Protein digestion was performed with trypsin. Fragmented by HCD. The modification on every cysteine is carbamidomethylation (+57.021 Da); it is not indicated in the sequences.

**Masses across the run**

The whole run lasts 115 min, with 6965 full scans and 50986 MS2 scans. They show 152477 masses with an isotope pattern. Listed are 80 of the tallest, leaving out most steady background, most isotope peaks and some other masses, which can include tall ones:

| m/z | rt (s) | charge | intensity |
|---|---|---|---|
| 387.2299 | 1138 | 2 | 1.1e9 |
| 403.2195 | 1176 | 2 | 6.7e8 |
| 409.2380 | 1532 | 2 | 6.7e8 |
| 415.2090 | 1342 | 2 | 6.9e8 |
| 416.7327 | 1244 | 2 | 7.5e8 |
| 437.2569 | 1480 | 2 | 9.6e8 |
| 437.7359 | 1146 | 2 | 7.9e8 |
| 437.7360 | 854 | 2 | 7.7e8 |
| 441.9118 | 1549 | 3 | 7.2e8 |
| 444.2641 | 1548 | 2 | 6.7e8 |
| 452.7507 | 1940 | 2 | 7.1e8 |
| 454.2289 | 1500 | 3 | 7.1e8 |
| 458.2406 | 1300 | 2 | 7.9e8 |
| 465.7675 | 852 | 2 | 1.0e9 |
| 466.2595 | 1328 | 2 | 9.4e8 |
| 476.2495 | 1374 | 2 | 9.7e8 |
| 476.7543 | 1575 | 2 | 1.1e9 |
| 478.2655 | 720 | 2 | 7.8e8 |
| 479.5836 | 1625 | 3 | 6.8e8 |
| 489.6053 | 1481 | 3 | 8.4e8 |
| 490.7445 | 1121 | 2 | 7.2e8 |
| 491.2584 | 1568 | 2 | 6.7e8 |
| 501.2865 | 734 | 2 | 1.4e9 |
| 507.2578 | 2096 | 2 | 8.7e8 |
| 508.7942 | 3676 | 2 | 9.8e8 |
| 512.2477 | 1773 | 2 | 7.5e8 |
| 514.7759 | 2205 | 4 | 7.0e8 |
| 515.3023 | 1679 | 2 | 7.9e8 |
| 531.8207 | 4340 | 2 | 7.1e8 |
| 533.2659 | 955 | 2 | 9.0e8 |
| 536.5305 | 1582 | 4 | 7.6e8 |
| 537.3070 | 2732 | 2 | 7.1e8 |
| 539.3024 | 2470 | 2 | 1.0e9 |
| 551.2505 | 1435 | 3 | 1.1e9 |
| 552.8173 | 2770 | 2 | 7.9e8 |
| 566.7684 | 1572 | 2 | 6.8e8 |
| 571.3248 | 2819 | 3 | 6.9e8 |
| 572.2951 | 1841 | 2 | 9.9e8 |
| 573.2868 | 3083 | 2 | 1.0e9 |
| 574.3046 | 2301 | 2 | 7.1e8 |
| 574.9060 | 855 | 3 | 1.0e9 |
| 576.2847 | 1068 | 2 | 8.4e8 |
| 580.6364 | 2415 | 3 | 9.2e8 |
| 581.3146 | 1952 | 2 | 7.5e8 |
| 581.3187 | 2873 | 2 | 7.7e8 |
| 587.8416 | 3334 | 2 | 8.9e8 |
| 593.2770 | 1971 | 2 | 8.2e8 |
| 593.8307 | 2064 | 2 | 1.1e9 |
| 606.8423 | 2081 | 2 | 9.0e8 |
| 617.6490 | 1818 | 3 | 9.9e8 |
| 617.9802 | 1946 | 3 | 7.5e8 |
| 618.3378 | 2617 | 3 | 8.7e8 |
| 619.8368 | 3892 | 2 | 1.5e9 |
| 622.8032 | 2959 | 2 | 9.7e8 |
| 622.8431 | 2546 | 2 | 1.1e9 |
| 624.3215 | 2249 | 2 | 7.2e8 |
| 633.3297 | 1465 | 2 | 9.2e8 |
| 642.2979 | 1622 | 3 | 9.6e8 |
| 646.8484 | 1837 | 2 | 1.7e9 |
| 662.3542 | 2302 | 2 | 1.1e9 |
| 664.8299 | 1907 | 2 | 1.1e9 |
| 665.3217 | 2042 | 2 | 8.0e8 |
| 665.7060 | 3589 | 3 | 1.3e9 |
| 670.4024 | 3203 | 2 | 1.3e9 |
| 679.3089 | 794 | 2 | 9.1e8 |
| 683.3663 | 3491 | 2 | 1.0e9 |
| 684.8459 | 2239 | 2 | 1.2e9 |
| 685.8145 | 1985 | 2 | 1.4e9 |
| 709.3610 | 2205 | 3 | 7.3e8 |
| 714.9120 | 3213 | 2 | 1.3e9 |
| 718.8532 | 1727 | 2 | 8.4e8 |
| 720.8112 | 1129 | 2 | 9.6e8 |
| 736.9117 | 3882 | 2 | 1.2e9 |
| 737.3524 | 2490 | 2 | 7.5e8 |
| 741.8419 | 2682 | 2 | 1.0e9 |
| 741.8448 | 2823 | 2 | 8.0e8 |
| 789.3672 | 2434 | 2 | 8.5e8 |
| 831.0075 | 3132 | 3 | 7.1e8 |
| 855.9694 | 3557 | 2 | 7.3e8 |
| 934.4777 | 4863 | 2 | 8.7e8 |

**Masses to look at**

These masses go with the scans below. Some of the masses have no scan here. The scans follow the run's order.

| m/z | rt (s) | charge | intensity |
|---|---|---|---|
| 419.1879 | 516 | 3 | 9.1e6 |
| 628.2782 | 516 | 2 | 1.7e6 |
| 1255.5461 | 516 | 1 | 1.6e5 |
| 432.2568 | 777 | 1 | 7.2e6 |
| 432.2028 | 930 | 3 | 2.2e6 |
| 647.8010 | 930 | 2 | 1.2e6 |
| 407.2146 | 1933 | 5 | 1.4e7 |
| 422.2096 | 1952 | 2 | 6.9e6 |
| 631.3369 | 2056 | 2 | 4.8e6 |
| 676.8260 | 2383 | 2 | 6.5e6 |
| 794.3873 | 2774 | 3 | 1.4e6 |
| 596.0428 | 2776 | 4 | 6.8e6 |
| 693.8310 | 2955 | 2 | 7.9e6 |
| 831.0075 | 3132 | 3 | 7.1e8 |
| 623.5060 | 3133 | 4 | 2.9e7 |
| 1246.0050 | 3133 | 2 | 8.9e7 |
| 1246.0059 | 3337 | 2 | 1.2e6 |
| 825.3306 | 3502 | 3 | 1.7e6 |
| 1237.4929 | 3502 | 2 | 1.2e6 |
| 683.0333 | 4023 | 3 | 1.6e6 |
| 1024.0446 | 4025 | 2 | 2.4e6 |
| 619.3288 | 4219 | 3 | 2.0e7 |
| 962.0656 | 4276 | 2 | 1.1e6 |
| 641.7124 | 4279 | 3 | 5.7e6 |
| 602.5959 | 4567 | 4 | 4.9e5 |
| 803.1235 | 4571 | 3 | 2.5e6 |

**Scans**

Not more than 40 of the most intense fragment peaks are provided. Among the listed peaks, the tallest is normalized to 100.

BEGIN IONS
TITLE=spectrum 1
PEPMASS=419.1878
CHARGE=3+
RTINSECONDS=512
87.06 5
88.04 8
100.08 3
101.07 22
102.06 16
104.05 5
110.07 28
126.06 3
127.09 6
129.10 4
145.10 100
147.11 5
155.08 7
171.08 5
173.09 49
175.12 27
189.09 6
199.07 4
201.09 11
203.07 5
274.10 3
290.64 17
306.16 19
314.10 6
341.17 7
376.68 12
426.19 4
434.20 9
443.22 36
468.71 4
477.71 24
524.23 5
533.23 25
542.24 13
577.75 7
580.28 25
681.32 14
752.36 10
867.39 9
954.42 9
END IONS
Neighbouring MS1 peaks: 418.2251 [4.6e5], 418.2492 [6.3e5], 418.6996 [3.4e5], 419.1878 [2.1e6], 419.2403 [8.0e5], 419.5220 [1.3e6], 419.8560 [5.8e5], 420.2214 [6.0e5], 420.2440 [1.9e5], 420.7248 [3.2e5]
Fragment annotation: 145.10 (a2) | 173.09 (b2) | 443.22 (y3) | 110.07 (imm(H)) | 175.12 (y1) | 580.28 (y4) | 533.23 (y9-H2O²⁺) | 477.71 (y8²⁺) | 306.16 (y2) | 290.64 (y4²⁺) | 102.06 (imm(E)) | 681.32 (y5) | 542.24 (y9²⁺) | 376.68 (y6²⁺) | 201.09 (internal AE) | 752.36 (y6) | 434.20 (y7²⁺) | 867.39 (y7) | 954.42 (y8) | 88.04 (imm(D)) | 155.08 (b2-H2O) | 341.17 (y5²⁺) | 577.75 (y10²⁺) | 203.07 (internal SD) | 104.05 (imm(M)) | 468.71 (y8-H2O²⁺) | 426.19 (y3-NH3) | 274.10 (internal SDA)
Best candidate: TAESDATHHMR (confidence 0.99)

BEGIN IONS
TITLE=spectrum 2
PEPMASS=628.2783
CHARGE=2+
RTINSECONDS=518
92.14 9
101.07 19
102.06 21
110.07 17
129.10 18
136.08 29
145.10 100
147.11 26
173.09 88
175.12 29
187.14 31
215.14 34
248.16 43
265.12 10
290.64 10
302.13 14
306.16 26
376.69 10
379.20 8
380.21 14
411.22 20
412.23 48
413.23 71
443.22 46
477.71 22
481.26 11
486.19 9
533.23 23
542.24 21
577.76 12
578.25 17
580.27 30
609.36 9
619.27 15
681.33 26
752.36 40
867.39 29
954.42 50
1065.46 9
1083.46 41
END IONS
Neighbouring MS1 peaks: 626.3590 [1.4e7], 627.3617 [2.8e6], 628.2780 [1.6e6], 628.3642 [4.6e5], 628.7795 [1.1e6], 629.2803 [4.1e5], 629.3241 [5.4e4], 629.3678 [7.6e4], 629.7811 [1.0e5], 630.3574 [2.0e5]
The same neutral mass as scan 1, at another charge and at about the same time. Shared peaks include scan 1's y5, y6, y6²⁺, y7, y8, y8²⁺, y9²⁺ and y10²⁺.
Fragment annotation: 145.10 (a2) | 173.09 (b2) | 954.42 (y8) | 443.22 (y3) | 1083.46 (y9) | 752.36 (y6) | 580.27 (y4) | 867.39 (y7) | 175.12 (y1) | 306.16 (y2) | 681.33 (y5) | 533.23 (y9-H2O²⁺) | 477.71 (y8²⁺) | 542.24 (y9²⁺) | 102.06 (imm(E)) | 110.07 (imm(H)) | 578.25 (y10²⁺ 13C) | 619.27 (p-H2O²⁺) | 302.13 (b3) | 577.76 (y10²⁺) | 376.69 (y6²⁺) | 1065.46 (y9-H2O) | 486.19 (b5-H2O)
Best candidate: TAESDATHHMR (confidence 0.99)

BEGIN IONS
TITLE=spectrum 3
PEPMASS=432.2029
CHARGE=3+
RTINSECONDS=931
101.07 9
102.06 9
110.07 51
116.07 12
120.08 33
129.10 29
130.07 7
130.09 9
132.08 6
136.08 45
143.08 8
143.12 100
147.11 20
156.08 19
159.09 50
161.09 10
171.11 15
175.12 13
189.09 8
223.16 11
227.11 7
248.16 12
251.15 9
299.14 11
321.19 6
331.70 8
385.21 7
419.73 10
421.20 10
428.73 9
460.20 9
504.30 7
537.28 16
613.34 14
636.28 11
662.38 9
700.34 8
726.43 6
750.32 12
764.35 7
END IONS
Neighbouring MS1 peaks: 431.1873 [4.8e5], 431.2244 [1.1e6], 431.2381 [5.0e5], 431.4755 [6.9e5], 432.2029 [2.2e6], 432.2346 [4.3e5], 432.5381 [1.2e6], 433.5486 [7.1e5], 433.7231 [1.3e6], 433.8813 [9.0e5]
Fragment annotation: 143.12 (a2) | 110.07 (imm(H)) | 159.09 (imm(W)) | 156.08 (y1) | 171.11 (b2) | 750.32 (y7) | 636.28 (y6) | 161.09 (internal ST-CO) | 421.20 (y4) | 101.07 (imm(Q)) | 460.20 (y8-NH3²⁺) | 189.09 (internal ST) | 227.11 (y2)
Best candidate: GISTWNSQGHAH (confidence 0.99)

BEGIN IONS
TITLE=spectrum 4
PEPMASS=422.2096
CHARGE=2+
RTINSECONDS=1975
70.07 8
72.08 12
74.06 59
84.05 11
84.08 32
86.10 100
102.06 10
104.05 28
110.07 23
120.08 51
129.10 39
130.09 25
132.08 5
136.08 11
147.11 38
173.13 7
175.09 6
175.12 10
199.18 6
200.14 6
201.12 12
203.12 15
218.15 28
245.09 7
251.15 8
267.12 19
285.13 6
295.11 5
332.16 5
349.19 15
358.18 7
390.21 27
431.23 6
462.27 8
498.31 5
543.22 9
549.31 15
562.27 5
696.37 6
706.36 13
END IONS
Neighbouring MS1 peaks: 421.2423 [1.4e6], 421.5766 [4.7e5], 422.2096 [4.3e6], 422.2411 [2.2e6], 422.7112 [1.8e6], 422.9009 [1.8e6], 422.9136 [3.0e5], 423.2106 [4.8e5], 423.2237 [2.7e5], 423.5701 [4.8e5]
Fragment annotation: 86.10 (imm(L/I)) | 120.08 (imm(F)) | 129.10 (y1-H2O) | 147.11 (y1) | 84.08 (imm(K-NH3)) | 218.15 (y2) | 104.05 (imm(M)) | 390.21 (p-CH4SO²⁺) | 130.09 (y1-NH3) | 267.12 (a2) | 549.31 (y5) | 349.19 (y3) | 201.12 (y2-NH3) | 462.27 (y4) | 696.37 (y6) | 200.14 (y2-H2O) | 431.23 (b4-CH4SO) | 332.16 (y3-NH3) | 562.27 (b5-CH4SO) | 295.11 (b2)
Best candidate: M(ox)FSLMAK (confidence 0.99)

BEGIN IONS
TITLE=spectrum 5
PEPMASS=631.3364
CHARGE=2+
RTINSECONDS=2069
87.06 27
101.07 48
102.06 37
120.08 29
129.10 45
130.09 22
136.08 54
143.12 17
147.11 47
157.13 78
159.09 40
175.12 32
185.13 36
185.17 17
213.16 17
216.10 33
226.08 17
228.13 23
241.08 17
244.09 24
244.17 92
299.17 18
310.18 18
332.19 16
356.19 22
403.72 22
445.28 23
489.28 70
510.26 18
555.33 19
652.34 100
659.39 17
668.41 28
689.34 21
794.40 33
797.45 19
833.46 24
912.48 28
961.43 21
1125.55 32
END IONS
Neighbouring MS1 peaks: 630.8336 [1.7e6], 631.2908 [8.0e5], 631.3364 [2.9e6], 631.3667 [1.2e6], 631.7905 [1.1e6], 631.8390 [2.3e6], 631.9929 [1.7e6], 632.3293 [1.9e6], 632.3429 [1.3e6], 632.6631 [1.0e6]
Fragment annotation: no assignments
Best candidate: unknown
Several fragments fit a peptide of similar m/z: RPISTIEDSGSVYGGSIR/3 at m/z 631.99, with 175.12 (y1) | 489.28 (y5) | 555.33 (b5) | 652.34 (y6) | 668.41 (b6) | 797.45 (b7) | 912.48 (b8)

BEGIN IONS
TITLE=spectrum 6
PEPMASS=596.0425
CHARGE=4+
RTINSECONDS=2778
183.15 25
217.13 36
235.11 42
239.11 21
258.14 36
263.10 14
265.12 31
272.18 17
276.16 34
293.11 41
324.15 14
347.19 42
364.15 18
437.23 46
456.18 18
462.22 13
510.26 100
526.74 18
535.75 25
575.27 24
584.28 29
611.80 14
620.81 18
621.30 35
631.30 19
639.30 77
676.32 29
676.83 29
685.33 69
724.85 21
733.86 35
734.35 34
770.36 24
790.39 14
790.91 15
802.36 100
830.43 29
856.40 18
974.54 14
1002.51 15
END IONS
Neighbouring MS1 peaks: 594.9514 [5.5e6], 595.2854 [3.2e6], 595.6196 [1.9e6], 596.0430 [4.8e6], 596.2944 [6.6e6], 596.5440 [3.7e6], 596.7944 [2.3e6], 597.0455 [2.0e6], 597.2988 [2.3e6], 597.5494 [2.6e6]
Fragment annotation: 510.26 (y4) | 802.36 (y6) | 639.30 (y5) | 685.33 (b11²⁺) | 437.23 (b3) | 347.19 (y3) | 235.11 (internal YA) | 293.11 (internal YE) | 258.14 (y2-H2O) | 733.86 (b12²⁺) | 276.16 (y2) | 265.12 (internal YE-CO) | 676.32 (b11-H2O²⁺) | 676.83 (b11-H2O²⁺ 13C) | 724.85 (b12-H2O²⁺) | 239.11 (internal HT) | 620.81 (b10²⁺) | 364.15 (internal EYA) | 456.18 (internal YEY) | 272.18 (a2) | 1002.51 (b8) | 324.15 (internal WH) | 790.39 (b13²⁺) | 611.80 (b10-H2O²⁺)
Best candidate: LWHTTSIYHTEPIYEYAEK (confidence 0.99)

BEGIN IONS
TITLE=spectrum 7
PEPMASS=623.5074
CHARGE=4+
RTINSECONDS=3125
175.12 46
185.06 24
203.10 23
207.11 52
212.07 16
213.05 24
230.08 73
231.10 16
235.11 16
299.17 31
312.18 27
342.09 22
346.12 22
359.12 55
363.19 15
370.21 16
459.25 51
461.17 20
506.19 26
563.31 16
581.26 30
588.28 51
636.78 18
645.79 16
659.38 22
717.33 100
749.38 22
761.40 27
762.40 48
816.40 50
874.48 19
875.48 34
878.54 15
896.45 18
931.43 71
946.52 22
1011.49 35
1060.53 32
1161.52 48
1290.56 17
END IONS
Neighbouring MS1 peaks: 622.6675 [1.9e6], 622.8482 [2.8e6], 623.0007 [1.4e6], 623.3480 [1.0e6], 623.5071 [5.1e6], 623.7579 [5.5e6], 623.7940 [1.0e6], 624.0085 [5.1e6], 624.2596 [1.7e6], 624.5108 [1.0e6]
Fragment annotation: 717.33 (y5) | 230.08 (b2) | 931.43 (y7) | 359.12 (b3) | 459.25 (y3) | 816.40 (y6) | 1161.52 (y9) | 175.12 (y1) | 581.26 (y9²⁺) | 312.18 (y2) | 506.19 (b4) | 213.05 (b2-NH3) | 203.10 (internal ET-CO) | 346.12 (internal TED) | 342.09 (b3-NH3) | 636.78 (y10-H2O²⁺) | 1290.56 (y10) | 212.07 (b2-H2O) | 231.10 (internal ET) | 645.79 (y10²⁺)
Best candidate: DNEFMTADNYETEDVEEFHR (confidence 0.99)

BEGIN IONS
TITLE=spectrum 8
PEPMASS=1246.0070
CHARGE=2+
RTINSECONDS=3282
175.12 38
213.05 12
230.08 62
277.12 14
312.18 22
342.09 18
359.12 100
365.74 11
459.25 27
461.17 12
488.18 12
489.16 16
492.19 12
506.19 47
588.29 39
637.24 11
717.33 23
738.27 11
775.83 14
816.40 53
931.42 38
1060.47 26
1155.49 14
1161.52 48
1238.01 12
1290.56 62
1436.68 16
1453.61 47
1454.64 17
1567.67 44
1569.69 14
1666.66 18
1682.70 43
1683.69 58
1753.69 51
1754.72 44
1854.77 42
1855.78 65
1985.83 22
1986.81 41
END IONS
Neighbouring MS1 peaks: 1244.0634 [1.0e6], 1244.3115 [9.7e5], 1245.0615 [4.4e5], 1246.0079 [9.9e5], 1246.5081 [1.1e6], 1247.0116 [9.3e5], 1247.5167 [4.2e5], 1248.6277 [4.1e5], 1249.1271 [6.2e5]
Same neutral mass as scan 7, at another charge, but 3 min later. The peaks in common include that scan's y1, y2, y3, y5, y6, y7, y9 and y10.
Fragment annotation: 359.12 (b3) | 1855.78 (y15 13C) | 1290.56 (y10) | 230.08 (b2) | 1683.69 (y13 13C) | 816.40 (y6) | 1161.52 (y9) | 1453.61 (y11) | 506.19 (b4) | 1567.67 (y12) | 1682.70 (y13) | 1854.77 (y15) | 588.29 (y4) | 931.42 (y7) | 175.12 (y1) | 459.25 (y3) | 1060.47 (y8) | 717.33 (y5) | 312.18 (y2) | 1985.83 (y16) | 342.09 (b3-NH3) | 489.16 (b4-NH3) | 277.12 (internal EF) | 775.83 (y12-NH3²⁺) | 488.18 (b4-H2O) | 213.05 (b2-NH3) | 738.27 (b6) | 637.24 (b5)
Best candidate: DNEFMTADNYETEDVEEFHR (confidence 0.99)

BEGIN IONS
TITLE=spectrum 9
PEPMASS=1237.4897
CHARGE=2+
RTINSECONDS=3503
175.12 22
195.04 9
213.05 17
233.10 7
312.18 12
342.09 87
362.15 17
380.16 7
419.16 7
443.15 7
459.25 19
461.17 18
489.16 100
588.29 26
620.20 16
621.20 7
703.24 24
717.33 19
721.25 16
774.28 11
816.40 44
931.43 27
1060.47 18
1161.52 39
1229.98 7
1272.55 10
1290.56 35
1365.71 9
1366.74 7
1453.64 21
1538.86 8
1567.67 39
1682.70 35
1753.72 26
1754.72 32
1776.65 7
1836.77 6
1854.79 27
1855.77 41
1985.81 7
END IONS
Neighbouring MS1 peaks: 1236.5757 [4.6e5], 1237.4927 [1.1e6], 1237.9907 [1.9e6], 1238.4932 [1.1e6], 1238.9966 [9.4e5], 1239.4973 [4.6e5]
Compared with scan 8, this peptide measures about 17.03 Da lighter. Recurring here: that scan's y8, y9, y10, y11, y12, y13, y15 and y16. Shifted by that mass: scan 8's b3 to 342.09, b4 to 489.16, b5 to 620.20, b6 to 721.25.
Fragment annotation: 489.16 (b4) | 342.09 (b3) | 816.40 (y6) | 1567.67 (y12) | 1161.52 (y9) | 1290.56 (y10) | 1682.70 (y13) | 1754.72 (y14 13C) | 931.43 (y7) | 1854.79 (y15) | 1753.72 (y14) | 588.29 (y4) | 703.24 (b6-H2O) | 175.12 (y1) | 1453.64 (y11) | 717.33 (y5) | 459.25 (y3) | 1060.47 (y8) | 461.17 (a4) | 213.05 (b2) | 362.15 (internal FMT-H2O) | 620.20 (b5) | 721.25 (b6) | 312.18 (y2) | 774.28 (b7-H2O) | 1272.55 (y10-H2O) | 195.04 (b2-H2O) | 233.10 (internal MT) | 419.16 (internal MTAD) | 1985.81 (y16) | 380.16 (internal FMT) | 1836.77 (y15-H2O)
Best candidate: DN(-nh3)EFMTADNYETEDVEEFHR (confidence 0.75)

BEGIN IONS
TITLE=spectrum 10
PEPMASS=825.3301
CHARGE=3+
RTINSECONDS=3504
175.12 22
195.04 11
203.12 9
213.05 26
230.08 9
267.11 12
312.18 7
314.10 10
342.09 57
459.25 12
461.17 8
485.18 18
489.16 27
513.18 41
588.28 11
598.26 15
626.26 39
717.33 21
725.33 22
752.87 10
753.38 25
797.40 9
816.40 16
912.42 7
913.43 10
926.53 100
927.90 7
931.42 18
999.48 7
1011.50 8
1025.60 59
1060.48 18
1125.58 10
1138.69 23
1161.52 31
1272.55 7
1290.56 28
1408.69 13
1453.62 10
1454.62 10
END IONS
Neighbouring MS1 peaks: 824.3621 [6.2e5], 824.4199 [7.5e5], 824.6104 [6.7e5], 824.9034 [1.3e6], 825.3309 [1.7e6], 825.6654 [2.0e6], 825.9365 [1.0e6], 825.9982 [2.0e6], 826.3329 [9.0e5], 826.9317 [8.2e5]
Compared with scan 8, the neutral mass is about 17.03 Da lighter. Shared peaks include scan 8's y3, y5, y6, y7, y8, y9, y10 and y11. Moved by the same mass: that scan's b2 to 213.05, b3 to 342.09, b4 to 489.16.
Fragment annotation: 342.09 (b3) | 1161.52 (y9) | 1290.56 (y10) | 489.16 (b4) | 213.05 (b2) | 175.12 (y1) | 717.33 (y5) | 931.42 (y7) | 1060.48 (y8) | 816.40 (y6) | 459.25 (y3) | 195.04 (b2-H2O) | 1454.62 (y11 13C) | 314.10 (a3) | 1453.62 (y11) | 230.08 (internal DN) | 461.17 (a4) | 927.90 (y15²⁺) | 312.18 (y2) | 1272.55 (y10-H2O)
Best candidate: DN(-nh3)EFMTADNYETEDVEEFHR (confidence 0.70)

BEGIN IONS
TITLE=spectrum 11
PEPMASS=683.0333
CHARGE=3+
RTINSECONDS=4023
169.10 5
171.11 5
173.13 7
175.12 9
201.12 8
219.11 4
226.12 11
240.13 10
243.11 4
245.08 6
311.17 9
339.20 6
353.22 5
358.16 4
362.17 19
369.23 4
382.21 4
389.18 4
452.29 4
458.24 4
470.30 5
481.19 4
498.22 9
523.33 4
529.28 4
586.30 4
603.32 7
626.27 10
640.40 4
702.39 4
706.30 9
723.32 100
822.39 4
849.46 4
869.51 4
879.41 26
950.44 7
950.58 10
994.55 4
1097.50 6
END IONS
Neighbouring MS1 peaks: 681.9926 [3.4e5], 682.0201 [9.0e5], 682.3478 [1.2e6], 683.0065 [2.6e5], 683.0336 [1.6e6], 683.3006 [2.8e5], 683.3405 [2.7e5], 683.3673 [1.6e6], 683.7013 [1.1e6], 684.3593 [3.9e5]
Fragment annotation: 723.32 (y5) | 879.41 (y7) | 362.17 (y5²⁺) | 226.12 (internal PQ) | 240.13 (internal APA) | 950.58 (b11) | 626.27 (y4) | 311.17 (internal APAA) | 498.22 (y3) | 706.30 (y5-NH3) | 175.12 (y1) | 201.12 (internal SL) | 173.13 (internal SL-CO) | 950.44 (y8) | 339.20 (b4-H2O) | 169.10 (internal AP) | 171.11 (b2) | 470.30 (b5) | 529.28 (internal PAAAFA) | 822.39 (y6) | 640.40 (b7) | 219.11 (internal AF) | 452.29 (b5-H2O) | 382.21 (internal GVPQ) | 389.18 (internal PQY) | 481.19 (y3-NH3) | 458.24 (internal PAAAF)
Best candidate: LGVSLVAPAAAFAGVPQYCR (confidence 0.99)

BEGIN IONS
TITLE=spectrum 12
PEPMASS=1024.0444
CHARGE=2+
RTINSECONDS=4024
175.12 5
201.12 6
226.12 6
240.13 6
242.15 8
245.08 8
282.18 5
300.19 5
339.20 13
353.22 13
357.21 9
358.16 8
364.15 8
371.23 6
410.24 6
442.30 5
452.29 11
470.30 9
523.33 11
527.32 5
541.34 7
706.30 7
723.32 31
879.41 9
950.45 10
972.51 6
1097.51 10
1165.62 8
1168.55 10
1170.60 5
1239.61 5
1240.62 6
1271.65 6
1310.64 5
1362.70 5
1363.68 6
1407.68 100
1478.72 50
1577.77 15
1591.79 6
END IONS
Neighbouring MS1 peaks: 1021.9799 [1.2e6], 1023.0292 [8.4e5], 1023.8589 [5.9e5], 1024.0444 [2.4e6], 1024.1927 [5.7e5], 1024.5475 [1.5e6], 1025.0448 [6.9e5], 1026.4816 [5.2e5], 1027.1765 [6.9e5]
Same neutral mass as scan 11, in a different charge state and at about the same time. Shared peaks include scan 11's b5, y1, y5, y7 and y8.
Fragment annotation: 1407.68 (y13) | 1478.72 (y14) | 723.32 (y5) | 1577.77 (y15) | 339.20 (b4-H2O) | 452.29 (b5-H2O) | 1168.55 (y10) | 950.45 (y8) | 1097.51 (y9) | 879.41 (y7) | 357.21 (b4) | 470.30 (b5) | 706.30 (y5-NH3) | 371.23 (internal SLVA) | 201.12 (internal SL) | 240.13 (internal APA) | 226.12 (internal PQ) | 442.30 (a5) | 1239.61 (y11) | 1310.64 (y12) | 175.12 (y1) | 282.18 (internal VSL-H2O) | 300.19 (internal VSL)
Best candidate: LGVSLVAPAAAFAGVPQYCR (confidence 0.99)

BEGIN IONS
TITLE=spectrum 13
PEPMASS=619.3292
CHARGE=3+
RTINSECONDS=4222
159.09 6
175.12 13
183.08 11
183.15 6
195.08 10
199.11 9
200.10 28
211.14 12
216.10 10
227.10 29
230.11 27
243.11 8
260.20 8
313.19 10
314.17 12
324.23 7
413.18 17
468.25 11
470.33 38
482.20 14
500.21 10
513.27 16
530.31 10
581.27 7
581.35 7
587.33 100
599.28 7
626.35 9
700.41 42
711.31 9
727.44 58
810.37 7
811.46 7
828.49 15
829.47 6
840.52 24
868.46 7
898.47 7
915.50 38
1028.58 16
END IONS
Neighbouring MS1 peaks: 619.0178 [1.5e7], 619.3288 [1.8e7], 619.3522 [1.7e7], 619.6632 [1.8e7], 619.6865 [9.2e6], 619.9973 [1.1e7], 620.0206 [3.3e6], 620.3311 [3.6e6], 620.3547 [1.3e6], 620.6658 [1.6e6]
Fragment annotation: 587.33 (y5) | 700.41 (y6) | 915.50 (y8) | 227.10 (internal PE) | 230.11 (b2) | 413.18 (internal PEW) | 1028.58 (y9) | 175.12 (y1) | 530.31 (y4) | 500.21 (internal PEWS) | 216.10 (internal SQ) | 199.11 (internal PE-CO) | 711.31 (b6-H2O) | 243.11 (internal NQ) | 898.47 (y8-NH3) | 599.28 (internal PEWSV) | 159.09 (imm(W))
Best candidate: TQPEWSVLSQIGNQLR (confidence 0.90)

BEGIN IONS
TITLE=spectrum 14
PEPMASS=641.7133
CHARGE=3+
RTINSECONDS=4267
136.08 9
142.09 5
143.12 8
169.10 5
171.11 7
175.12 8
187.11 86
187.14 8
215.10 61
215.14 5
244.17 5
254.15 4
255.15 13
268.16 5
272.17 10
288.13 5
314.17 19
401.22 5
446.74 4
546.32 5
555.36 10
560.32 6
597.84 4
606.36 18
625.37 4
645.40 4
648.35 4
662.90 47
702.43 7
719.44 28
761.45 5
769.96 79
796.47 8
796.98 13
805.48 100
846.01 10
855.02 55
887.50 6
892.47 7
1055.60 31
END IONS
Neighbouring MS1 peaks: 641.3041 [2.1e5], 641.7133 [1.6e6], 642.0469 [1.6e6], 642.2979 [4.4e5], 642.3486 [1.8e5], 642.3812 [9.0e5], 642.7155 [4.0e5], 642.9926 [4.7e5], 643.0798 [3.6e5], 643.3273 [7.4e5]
Fragment annotation: 805.48 (y14²⁺) | 187.11 (a2) | 769.96 (y13²⁺) | 215.10 (b2) | 855.02 (y15²⁺) | 662.90 (y11²⁺) | 1055.60 (y9) | 719.44 (y12²⁺) | 314.17 (b3) | 606.36 (y10²⁺) | 796.98 (y14-H2O²⁺ 13C) | 255.15 (y2-NH3) | 846.01 (y15-H2O²⁺) | 555.36 (y5) | 272.17 (y2) | 187.14 (internal TL-CO) | 143.12 (internal VA-CO) | 175.12 (y1) | 796.47 (y14-H2O²⁺) | 702.43 (y6) | 171.11 (internal VA) | 215.14 (internal TL) | 761.45 (y13-NH3²⁺) | 597.84 (y10-NH3²⁺)
Best candidate: DVVATLLRPQQFGLIPR (confidence 0.99)

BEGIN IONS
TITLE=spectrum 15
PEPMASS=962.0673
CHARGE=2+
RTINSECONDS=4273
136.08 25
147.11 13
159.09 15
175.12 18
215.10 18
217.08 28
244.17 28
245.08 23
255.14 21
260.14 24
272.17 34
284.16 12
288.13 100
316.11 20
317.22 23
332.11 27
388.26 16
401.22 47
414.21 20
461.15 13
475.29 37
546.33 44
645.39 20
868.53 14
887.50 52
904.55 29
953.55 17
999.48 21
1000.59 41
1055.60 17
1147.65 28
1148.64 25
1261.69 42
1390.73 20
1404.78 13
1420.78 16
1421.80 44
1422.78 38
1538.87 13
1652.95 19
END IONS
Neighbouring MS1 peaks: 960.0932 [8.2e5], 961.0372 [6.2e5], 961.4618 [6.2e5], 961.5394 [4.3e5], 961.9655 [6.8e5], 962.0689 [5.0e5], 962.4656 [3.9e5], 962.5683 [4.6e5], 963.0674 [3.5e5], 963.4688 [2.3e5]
The same neutral mass as scan 14, at another charge and at about the same time. Shared peaks include that scan's b2, y1, y2 and y9.
Fragment annotation: 272.17 (y2) | 904.55 (y16²⁺) | 255.14 (y2-NH3) | 215.10 (b2) | 175.12 (y1) | 1055.60 (y9) | 953.55 (p-NH3²⁺) | 868.53 (b8) | 1538.87 (b14)
Best candidate: DVVATLLRPQQFGLIPR (confidence 0.90)
Apparently also in the isolation window: SEDEAENFINQVASAGLK/2 at m/z 961.46, with 147.11 (y1) | 217.08 (b2) | 317.22 (y3) | 332.11 (b3) | 388.26 (y4) | 461.15 (b4) | 475.29 (y5) | 546.33 (y6) | 645.39 (y7) | 887.50 (y9) | 1147.65 (y11) | 1261.69 (y12) | 1390.73 (y13)

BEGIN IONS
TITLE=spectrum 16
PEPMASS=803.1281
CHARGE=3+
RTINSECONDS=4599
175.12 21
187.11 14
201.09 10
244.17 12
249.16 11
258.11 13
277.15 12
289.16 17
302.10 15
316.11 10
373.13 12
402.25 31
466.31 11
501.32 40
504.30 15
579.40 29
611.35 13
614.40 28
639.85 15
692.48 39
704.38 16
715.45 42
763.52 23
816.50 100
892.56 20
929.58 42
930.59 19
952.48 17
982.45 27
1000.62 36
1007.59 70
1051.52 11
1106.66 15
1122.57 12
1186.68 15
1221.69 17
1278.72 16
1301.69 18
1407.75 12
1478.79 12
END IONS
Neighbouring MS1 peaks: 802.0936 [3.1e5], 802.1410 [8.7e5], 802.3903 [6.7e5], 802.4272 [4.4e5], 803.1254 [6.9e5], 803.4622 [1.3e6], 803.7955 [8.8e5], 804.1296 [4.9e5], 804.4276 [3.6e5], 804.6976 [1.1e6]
Fragment annotation: 816.50 (y7) | 1007.59 (b9) | 715.45 (y6) | 929.58 (y8) | 501.32 (y4) | 692.48 (b6) | 1000.62 (y9) | 402.25 (y3) | 579.40 (b5) | 614.40 (y5) | 763.52 (b7) | 175.12 (y1) | 892.56 (b8) | 1221.69 (b11) | 289.16 (y2) | 704.38 (b13²⁺) | 1278.72 (b12) | 1106.66 (b10) | 302.10 (internal DGE) | 639.85 (b12²⁺) | 504.30 (b9²⁺) | 1186.68 (y11) | 258.11 (internal GEA) | 611.35 (b11²⁺) | 1407.75 (b13) | 1478.79 (b14) | 466.31 (b4) | 201.09 (internal AE) | 316.11 (internal AED)
Best candidate: RPLVIIAEDVDGEALTTLVLNR (confidence 0.99)

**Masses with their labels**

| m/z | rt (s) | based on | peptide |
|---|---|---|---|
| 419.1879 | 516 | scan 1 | TAESDATHHMR |
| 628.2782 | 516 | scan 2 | TAESDATHHMR |
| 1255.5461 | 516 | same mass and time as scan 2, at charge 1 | TAESDATHHMR |
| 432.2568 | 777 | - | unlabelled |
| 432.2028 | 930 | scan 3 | GISTWNSQGHAH |
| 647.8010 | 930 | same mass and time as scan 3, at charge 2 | GISTWNSQGHAH |
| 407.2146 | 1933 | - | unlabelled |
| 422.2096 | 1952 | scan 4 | M(ox)FSLMAK |
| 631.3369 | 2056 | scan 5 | unlabelled |
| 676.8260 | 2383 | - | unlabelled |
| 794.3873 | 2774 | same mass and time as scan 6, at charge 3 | LWHTTSIYHTEPIYEYAEK |
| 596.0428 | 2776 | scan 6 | LWHTTSIYHTEPIYEYAEK |
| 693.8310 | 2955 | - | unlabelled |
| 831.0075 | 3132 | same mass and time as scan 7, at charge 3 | DNEFMTADNYETEDVEEFHR |
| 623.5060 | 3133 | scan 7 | DNEFMTADNYETEDVEEFHR |
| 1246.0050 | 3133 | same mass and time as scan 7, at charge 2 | DNEFMTADNYETEDVEEFHR |
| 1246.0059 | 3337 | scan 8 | DNEFMTADNYETEDVEEFHR |
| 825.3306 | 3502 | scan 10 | DN(-nh3)EFMTADNYETEDVEEFHR (uncertain) |
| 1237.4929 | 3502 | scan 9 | DN(-nh3)EFMTADNYETEDVEEFHR (uncertain) |
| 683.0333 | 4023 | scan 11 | LGVSLVAPAAAFAGVPQYCR |
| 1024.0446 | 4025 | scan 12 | LGVSLVAPAAAFAGVPQYCR |
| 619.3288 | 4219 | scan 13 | TQPEWSVLSQIGNQLR |
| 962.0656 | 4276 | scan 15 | DVVATLLRPQQFGLIPR |
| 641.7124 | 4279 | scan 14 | DVVATLLRPQQFGLIPR |
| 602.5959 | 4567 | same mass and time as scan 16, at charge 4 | RPLVIIAEDVDGEALTTLVLNR |
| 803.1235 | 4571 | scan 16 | RPLVIIAEDVDGEALTTLVLNR |